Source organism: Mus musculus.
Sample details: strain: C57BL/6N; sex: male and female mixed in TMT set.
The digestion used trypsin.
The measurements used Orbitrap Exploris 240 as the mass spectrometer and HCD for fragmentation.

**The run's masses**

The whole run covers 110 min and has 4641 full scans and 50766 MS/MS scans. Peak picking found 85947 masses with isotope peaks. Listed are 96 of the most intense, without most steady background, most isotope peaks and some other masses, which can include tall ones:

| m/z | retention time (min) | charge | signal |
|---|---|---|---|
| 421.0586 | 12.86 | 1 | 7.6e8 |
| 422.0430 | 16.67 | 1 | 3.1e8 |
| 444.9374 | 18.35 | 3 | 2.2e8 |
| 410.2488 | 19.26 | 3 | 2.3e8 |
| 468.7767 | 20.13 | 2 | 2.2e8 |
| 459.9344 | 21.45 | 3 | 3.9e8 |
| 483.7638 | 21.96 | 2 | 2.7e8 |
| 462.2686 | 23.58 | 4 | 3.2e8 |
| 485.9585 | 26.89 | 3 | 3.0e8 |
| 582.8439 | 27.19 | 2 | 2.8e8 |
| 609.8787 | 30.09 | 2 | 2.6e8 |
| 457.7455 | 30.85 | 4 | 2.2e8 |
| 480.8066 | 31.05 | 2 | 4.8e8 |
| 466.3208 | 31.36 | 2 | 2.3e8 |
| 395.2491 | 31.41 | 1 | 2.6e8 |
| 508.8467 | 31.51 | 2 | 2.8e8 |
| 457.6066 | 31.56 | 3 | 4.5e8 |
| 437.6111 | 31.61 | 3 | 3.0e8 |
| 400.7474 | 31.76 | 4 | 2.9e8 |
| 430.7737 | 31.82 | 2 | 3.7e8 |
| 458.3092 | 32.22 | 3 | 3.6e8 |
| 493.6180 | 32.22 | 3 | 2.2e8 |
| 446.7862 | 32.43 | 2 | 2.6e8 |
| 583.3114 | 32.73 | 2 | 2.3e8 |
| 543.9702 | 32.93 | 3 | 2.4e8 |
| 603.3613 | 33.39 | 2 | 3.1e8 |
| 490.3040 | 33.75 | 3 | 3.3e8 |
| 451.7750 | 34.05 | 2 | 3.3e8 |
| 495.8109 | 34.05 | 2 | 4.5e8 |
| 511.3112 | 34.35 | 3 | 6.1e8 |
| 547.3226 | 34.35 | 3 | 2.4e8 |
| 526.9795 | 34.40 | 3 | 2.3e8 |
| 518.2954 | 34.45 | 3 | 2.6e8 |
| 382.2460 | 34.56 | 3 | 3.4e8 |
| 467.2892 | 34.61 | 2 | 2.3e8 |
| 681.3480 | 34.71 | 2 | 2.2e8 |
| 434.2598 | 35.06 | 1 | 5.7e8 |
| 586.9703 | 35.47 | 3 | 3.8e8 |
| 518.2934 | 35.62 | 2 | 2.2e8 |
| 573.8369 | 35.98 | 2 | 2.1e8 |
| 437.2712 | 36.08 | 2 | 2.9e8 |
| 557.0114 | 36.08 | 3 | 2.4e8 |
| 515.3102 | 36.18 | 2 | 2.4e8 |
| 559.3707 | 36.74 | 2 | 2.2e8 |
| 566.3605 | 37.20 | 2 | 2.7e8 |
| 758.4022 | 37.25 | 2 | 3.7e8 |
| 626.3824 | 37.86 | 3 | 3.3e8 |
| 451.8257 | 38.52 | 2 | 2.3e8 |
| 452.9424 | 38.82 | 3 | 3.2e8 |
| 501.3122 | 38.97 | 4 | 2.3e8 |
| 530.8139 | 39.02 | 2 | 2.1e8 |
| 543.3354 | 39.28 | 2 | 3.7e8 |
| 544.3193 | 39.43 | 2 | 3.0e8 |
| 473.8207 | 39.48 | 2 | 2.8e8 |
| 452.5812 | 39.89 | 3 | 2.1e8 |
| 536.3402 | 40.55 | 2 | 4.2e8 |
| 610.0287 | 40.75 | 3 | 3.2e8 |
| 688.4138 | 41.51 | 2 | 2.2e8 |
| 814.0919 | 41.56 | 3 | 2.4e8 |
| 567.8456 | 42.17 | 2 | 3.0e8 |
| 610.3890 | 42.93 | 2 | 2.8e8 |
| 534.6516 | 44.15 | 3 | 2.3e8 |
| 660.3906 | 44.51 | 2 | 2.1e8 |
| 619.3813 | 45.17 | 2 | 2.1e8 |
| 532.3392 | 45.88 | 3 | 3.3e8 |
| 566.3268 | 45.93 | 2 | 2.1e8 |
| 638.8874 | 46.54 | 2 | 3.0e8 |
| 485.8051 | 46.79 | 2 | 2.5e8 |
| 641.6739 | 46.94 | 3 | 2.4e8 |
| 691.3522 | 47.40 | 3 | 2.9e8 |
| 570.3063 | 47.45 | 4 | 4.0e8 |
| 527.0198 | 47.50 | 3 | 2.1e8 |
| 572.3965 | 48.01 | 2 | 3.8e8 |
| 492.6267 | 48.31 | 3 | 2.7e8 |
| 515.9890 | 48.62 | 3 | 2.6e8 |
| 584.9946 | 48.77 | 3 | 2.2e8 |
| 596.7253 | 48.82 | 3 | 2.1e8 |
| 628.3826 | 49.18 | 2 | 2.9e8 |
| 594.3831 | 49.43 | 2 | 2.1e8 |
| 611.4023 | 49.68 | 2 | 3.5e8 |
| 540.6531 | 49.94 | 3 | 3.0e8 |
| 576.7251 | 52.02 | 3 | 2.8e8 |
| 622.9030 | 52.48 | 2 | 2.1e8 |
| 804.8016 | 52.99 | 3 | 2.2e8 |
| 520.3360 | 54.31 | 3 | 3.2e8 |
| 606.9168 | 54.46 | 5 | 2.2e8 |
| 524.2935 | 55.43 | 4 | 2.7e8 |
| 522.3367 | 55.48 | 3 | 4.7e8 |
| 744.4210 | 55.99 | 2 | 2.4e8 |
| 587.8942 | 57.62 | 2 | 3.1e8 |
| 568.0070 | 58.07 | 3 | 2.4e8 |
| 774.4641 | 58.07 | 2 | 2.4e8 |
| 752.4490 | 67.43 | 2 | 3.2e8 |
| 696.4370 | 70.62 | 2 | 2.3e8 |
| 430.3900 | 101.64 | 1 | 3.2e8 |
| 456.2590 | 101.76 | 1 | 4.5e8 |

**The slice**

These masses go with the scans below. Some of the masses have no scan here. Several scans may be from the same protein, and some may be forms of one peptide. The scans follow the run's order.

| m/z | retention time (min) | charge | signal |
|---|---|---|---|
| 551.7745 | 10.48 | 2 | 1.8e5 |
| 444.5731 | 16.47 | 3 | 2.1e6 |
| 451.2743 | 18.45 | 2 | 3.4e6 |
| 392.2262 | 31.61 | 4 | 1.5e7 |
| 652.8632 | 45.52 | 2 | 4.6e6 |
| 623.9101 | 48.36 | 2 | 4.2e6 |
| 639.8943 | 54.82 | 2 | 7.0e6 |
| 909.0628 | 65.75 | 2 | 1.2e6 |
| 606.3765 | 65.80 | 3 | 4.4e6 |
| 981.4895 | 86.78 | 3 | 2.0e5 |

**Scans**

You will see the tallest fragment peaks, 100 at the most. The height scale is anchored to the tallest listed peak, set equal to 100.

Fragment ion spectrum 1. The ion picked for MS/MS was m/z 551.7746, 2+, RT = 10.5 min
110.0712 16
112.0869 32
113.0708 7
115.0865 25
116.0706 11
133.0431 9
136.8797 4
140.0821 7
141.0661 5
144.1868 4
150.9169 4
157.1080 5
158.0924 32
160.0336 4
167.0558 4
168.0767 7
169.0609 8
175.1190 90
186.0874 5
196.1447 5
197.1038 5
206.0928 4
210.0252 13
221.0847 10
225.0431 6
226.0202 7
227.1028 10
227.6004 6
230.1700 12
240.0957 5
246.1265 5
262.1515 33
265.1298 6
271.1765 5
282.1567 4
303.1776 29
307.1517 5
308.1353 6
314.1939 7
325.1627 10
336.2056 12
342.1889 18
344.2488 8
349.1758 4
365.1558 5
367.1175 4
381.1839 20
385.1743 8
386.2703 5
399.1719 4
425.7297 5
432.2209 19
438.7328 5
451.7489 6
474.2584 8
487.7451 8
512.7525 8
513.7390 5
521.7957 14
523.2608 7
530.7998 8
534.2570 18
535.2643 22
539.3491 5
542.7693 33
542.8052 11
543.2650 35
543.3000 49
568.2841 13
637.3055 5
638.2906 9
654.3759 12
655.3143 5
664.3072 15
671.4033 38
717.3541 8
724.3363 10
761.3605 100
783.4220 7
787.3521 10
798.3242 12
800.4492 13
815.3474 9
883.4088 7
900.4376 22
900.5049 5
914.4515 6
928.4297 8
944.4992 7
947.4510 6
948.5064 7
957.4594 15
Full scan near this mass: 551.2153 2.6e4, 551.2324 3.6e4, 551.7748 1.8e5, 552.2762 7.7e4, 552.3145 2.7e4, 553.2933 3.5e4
Peptide call: QGRPESC(+57.02)LR
Conf.: high
From: Solute carrier family 22 member 6 (Slc22a6, Q8VC69)
Matched peaks: 112.0869 -> imm(R-NH3), 133.0431 -> imm(C(cam)), 157.1080 -> y1-H2O+, 158.0924 -> a2+, 168.0767 -> b2-H2O+, 169.0609 -> b2-NH3+, 175.1190 -> y1+, 186.0874 -> b2+, 227.1028 -> int. PE, 271.1765 -> y2-NH3+, 314.1939 -> a3+, 325.1627 -> b3-NH3+, 342.1889 -> b3+, 381.1839 -> y6++, 399.1719 -> b7-H2O++, 487.7451 -> y8++, 535.2643 -> y4+, 542.7693 -> precursor-H2O++, 543.2650 -> precursor-NH3++, 568.2841 -> b5+, 637.3055 -> b6-H2O+, 638.2906 -> b6-NH3+, 655.3143 -> b6+, 664.3072 -> y5+, 761.3605 -> y6+, 787.3521 -> a7+, 798.3242 -> b7-NH3+, 815.3474 -> b7+, 900.4376 -> y7-NH3+, 928.4297 -> b8+, 957.4594 -> y8-NH3+

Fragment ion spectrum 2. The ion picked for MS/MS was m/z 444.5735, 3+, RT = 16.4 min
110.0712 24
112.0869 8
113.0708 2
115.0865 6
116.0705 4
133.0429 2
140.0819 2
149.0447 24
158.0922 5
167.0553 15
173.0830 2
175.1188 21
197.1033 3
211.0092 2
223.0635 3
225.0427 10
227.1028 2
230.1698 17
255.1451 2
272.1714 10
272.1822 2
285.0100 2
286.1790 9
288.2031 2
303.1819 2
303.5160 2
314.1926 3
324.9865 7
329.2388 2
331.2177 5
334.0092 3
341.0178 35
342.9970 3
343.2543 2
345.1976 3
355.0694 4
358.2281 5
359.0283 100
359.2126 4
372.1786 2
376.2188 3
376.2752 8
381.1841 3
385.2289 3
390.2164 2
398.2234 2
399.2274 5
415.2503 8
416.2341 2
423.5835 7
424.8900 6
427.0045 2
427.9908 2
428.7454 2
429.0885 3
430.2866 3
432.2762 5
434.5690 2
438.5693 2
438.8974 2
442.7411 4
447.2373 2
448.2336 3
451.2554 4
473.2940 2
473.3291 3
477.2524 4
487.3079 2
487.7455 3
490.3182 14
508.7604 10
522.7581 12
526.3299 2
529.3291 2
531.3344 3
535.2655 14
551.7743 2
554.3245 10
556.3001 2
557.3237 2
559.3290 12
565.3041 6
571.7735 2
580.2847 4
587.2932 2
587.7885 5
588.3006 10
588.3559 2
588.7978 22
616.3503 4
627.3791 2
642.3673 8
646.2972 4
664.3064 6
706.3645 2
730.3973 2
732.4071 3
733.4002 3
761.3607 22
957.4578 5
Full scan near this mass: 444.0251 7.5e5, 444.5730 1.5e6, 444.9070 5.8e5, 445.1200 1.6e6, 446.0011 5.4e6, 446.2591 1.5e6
Relative to scan 1, this peptide measures about 229.16 Da heavier. Recurring here: scan 1's y1+, y4+, y5+, y6+, y6++ and y8++. Moved by the same mass: scan 1's b2+ to 415.2503.
Peptide call: (+229.16)-QGRPESC(+57.02)LR
Conf.: high
From: Solute carrier family 22 member 6 (Slc22a6, Q8VC69)
Matched peaks: 112.0869 -> imm(R-NH3), 133.0429 -> imm(C(cam)), 158.0922 -> y1-NH3+, 175.1188 -> y1+, 230.1698 -> whole tag, 286.1790 -> b3++, 288.2031 -> y2+, 358.2281 -> b1+, 372.1786 -> y6-H2O++, 381.1841 -> y6++, 398.2234 -> b2-NH3+, 399.2274 -> b5++, 415.2503 -> b2+, 438.5693 -> precursor-H2O+++, 438.8974 -> precursor-NH3+++, 442.7411 -> b6++, 448.2336 -> y3+, 487.7455 -> y8++, 522.7581 -> b7++, 535.2655 -> y4+, 554.3245 -> b3-NH3+, 646.2972 -> y5-H2O+, 664.3064 -> y5+, 761.3607 -> y6+, 957.4578 -> y8-NH3+

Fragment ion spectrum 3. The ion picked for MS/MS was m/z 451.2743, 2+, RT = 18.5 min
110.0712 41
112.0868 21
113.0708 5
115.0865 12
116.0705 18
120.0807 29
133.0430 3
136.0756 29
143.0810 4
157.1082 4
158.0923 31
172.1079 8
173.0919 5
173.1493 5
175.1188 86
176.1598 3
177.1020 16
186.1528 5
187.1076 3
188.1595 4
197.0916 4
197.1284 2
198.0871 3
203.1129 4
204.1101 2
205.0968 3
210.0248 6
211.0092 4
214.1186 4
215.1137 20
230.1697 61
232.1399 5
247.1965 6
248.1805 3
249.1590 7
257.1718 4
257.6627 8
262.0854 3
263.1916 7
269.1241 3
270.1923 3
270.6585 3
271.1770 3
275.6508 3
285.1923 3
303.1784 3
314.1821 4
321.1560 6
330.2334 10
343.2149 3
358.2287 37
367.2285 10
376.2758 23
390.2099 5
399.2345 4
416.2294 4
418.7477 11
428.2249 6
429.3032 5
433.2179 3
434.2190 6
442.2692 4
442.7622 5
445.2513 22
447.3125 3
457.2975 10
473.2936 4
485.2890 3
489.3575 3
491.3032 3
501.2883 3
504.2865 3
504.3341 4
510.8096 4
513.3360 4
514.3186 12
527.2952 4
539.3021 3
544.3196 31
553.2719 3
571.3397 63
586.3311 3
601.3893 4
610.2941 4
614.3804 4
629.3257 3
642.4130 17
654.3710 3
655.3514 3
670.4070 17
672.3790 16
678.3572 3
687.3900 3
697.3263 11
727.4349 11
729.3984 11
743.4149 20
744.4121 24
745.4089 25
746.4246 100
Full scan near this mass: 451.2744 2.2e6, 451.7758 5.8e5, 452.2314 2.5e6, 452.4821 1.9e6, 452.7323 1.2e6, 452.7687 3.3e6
Peptide call: (+229.16)-QVGGVGR
Conf.: high
From: Solute carrier family 22 member 6 (Slc22a6, Q8VC69)
Matched peaks: 112.0868 -> imm(R-NH3), 157.1082 -> y1-H2O+, 158.0923 -> y1-NH3+, 175.1188 -> y1+, 214.1186 -> int. VGG, 215.1137 -> y2-NH3+, 230.1697 -> whole tag, 232.1399 -> y2+, 314.1821 -> y3-NH3+, 330.2334 -> a1+, 358.2287 -> b1+, 428.2249 -> y5-NH3+, 429.3032 -> a2+, 442.2692 -> precursor-H2O++, 442.7622 -> precursor-NH3++, 445.2513 -> y5+, 457.2975 -> b2+, 514.3186 -> b3+, 527.2952 -> y6-NH3+, 544.3196 -> y6+, 571.3397 -> b4+, 642.4130 -> a5+, 670.4070 -> b5+, 727.4349 -> b6+

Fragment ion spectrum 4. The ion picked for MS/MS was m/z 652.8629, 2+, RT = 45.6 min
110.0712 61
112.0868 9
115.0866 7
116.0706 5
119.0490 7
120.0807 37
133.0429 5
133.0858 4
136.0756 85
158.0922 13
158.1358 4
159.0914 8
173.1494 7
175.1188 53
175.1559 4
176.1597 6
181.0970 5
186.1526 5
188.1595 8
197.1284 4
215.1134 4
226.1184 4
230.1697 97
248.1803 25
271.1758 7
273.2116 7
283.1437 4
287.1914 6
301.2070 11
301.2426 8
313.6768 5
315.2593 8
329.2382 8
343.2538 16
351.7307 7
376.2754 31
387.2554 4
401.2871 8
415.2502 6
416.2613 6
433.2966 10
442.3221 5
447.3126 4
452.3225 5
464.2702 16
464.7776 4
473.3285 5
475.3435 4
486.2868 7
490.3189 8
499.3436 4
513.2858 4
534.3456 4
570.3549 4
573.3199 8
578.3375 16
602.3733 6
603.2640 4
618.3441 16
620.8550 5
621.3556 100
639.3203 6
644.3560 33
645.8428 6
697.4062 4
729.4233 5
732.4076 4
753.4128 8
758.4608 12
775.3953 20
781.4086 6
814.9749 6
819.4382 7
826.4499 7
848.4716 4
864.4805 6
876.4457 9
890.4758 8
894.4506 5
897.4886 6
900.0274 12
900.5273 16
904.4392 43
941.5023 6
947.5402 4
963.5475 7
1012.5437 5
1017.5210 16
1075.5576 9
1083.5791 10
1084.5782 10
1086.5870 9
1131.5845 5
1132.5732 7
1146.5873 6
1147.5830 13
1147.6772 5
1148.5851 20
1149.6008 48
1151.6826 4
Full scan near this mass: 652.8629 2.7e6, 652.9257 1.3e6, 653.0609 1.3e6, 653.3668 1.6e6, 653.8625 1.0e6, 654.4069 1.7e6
Peptide call: (+229.16)-GQASAMELLR
Conf.: high
From: Solute carrier family 22 member 6 (Slc22a6, Q8VC69)
Matched peaks: 112.0868 -> imm(R-NH3), 158.0922 -> y1-NH3+, 175.1188 -> y1+, 230.1697 -> whole tag, 271.1758 -> y2-NH3+, 287.1914 -> b1+, 387.2554 -> a2+, 401.2871 -> y3+, 415.2502 -> b2+, 486.2868 -> b3+, 573.3199 -> b4+, 644.3560 -> b5+, 732.4076 -> y6+, 775.3953 -> b6+, 819.4382 -> y7+, 876.4457 -> a7+, 890.4758 -> y8+, 904.4392 -> b7+, 1017.5210 -> b8+

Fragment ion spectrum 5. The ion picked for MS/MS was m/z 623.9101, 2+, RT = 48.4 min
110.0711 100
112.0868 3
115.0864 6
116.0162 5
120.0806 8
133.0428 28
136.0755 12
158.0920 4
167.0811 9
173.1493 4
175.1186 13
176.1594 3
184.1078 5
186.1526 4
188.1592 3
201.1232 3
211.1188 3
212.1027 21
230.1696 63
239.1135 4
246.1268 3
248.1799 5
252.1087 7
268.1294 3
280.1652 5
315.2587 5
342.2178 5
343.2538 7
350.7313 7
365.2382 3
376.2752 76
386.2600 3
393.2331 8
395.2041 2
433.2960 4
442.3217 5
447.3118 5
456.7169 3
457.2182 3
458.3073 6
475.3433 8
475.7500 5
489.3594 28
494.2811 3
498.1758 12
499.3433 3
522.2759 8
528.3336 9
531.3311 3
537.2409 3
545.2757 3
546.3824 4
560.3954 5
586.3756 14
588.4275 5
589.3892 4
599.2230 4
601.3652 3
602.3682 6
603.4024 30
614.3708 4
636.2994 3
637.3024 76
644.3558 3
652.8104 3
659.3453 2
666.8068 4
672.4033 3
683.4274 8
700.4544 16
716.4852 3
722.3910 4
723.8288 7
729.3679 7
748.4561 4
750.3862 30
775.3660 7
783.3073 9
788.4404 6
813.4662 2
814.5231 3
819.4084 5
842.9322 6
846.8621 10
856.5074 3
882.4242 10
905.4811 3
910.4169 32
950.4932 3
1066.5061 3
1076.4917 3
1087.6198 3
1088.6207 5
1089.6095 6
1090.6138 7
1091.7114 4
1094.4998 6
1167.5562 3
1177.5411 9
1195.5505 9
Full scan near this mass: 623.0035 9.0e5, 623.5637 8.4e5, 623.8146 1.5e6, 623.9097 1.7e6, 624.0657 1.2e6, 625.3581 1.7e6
Peptide call: (+229.16)-TSLAVLGK(+229.16)
Conf.: fairly high
From: Solute carrier family 22 member 6 (Slc22a6, Q8VC69)
Matched peaks: 230.1696 -> whole tag, 376.2752 -> y1+, 433.2960 -> y2+, 531.3311 -> b3+, 546.3824 -> y3+, 602.3682 -> b4+, 683.4274 -> b5-H2O+, 716.4852 -> y5+, 814.5231 -> b6+

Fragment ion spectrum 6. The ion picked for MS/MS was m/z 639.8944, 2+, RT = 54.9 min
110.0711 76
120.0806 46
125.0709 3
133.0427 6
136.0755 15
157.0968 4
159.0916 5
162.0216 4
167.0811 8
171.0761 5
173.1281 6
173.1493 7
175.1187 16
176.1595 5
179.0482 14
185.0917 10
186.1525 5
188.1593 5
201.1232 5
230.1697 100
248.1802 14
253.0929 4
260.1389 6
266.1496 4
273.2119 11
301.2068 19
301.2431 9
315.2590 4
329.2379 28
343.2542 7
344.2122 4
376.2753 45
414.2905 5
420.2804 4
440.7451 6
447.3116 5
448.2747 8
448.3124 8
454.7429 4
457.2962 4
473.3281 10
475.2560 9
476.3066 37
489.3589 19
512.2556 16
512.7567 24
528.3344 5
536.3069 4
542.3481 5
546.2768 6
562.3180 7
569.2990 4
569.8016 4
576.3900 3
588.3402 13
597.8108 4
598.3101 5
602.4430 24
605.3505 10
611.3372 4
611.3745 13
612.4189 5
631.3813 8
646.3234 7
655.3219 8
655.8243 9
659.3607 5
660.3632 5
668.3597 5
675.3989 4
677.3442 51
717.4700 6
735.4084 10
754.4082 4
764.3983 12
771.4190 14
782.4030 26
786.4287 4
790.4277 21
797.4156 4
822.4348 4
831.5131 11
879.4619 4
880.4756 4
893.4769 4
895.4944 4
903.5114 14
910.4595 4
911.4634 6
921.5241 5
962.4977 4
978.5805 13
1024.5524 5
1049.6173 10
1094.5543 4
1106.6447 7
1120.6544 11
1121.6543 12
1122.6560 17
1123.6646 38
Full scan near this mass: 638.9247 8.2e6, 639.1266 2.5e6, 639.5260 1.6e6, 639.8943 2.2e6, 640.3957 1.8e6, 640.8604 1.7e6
Peptide call: (+229.16)-AFNDLLK(+229.16)
Conf.: high
From: Solute carrier family 22 member 6 (Slc22a6, Q8VC69)
Matched peaks: 120.0806 -> imm(F), 230.1697 -> whole tag, 273.2119 -> a1+, 301.2068 -> b1+, 376.2753 -> y1+, 420.2804 -> a2+, 448.2747 -> b2+, 489.3589 -> y2+, 562.3180 -> b3+, 602.4430 -> y3+, 631.3813 -> precursor-NH3++, 677.3442 -> b4+, 717.4700 -> y4+, 790.4277 -> b5+, 831.5131 -> y5+, 903.5114 -> b6+, 978.5805 -> y6+
Probable second peptide in the scan: (+229.16)-IAQNDHDLGDTSTVADPSVINHLFSHR/5 at m/z 638.52, with 175.1187 -> y1+, 414.2905 -> b2+, 542.3481 -> b3+, 546.2768 -> y4+, 659.3607 -> y5+, 771.4190 -> b5+, 910.4595 -> y7+

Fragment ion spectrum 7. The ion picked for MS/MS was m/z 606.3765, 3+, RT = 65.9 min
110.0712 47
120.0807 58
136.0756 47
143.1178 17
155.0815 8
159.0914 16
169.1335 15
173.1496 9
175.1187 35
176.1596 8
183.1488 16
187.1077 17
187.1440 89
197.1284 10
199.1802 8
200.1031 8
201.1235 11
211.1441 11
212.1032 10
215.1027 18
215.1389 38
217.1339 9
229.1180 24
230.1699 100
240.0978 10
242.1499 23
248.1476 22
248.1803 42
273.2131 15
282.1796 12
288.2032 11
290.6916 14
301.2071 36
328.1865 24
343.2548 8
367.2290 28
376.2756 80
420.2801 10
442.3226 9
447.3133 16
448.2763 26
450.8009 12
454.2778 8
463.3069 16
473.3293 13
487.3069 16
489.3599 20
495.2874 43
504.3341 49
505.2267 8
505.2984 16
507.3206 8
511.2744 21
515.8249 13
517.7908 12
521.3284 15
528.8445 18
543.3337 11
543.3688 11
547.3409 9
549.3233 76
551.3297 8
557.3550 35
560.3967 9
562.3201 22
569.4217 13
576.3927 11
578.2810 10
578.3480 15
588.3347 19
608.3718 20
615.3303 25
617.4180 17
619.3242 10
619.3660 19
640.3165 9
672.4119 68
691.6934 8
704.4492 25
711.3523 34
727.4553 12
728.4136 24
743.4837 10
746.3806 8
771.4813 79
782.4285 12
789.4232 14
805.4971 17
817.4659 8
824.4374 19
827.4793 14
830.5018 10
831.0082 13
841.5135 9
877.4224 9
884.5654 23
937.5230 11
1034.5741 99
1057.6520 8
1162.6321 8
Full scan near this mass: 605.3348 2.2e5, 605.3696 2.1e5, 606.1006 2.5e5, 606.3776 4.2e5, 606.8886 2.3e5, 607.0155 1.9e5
Peptide call: (+229.16)-LSIEVLQTSLQK(+229.16)
Conf.: high
From: Solute carrier family 22 member 6 (Slc22a6, Q8VC69)
Matched peaks: 230.1699 -> whole tag, 343.2548 -> b1+, 376.2756 -> y1+, 487.3069 -> y2-NH3+, 504.3341 -> y2+, 543.3688 -> b3+, 617.4180 -> y3+, 672.4119 -> b4+, 704.4492 -> y4+, 743.4837 -> a5+, 771.4813 -> b5+, 805.4971 -> y5+, 884.5654 -> b6+

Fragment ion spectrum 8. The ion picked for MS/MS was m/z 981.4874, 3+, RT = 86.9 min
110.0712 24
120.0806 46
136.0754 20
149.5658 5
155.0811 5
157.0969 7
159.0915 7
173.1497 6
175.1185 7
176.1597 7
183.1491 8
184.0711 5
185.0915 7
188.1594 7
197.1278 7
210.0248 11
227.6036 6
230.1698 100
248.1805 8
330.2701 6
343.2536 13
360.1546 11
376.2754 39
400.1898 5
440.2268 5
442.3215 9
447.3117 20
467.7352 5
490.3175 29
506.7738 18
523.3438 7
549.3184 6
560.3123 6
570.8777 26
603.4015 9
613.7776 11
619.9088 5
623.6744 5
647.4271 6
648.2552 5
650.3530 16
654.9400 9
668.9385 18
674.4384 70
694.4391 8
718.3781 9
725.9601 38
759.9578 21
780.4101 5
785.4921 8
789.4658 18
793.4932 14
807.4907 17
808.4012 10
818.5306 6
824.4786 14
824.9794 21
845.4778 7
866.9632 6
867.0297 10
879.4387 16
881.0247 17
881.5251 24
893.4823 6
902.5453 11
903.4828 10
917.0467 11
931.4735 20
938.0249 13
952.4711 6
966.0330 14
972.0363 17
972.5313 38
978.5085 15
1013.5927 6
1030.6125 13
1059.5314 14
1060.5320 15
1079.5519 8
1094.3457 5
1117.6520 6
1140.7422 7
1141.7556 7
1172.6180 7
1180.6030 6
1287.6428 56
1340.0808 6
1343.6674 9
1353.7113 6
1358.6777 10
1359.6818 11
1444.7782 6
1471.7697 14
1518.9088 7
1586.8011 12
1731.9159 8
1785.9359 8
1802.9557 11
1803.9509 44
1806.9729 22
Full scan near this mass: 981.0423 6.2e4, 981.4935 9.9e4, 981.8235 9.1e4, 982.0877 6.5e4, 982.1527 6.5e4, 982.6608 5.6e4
Peptide call: (+229.16)-GC(+57.02)LASSFNC(+57.02)IFLYTGELYPTMIR
Conf.: fairly high
From: Solute carrier family 22 member 6 (Slc22a6, Q8VC69)
Matched peaks: 120.0806 -> imm(F), 136.0754 -> imm(Y), 175.1185 -> y1+, 230.1698 -> whole tag, 560.3123 -> b3+, 718.3781 -> b5+, 780.4101 -> y6+, 893.4823 -> y7+, 952.4711 -> b7+, 1060.5320 -> y17-H2O++, 1079.5519 -> y9+, 1180.6030 -> y10+, 1343.6674 -> y11+, 1586.8011 -> y13-NH3+

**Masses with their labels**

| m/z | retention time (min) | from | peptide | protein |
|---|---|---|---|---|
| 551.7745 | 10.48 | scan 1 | QGRPESC(+57.02)LR | Slc22a6 |
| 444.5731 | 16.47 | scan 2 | (+229.16)-QGRPESC(+57.02)LR | Slc22a6 |
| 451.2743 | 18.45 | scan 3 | (+229.16)-QVGGVGR | Slc22a6 |
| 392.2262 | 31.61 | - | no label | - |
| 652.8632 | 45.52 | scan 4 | (+229.16)-GQASAMELLR | Slc22a6 |
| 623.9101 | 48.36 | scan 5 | (+229.16)-TSLAVLGK(+229.16) | Slc22a6 |
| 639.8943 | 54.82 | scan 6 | (+229.16)-AFNDLLK(+229.16) | Slc22a6 |
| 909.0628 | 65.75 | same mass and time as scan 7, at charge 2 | (+229.16)-LSIEVLQTSLQK(+229.16) | Slc22a6 |
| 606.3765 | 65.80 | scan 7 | (+229.16)-LSIEVLQTSLQK(+229.16) | Slc22a6 |
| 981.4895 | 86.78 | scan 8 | (+229.16)-GC(+57.02)LASSFNC(+57.02)IFLYTGELYPTMIR | Slc22a6 |

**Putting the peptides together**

- Scans 1, 2, 3, 4, 5, 6, 7 and 8: 7 peptides of Solute carrier family 22 member 6 (Slc22a6, Q8VC69). These scans cover residues 2-15, 72-80, 298-309, 316-325 and 418-448 of its 545 residues.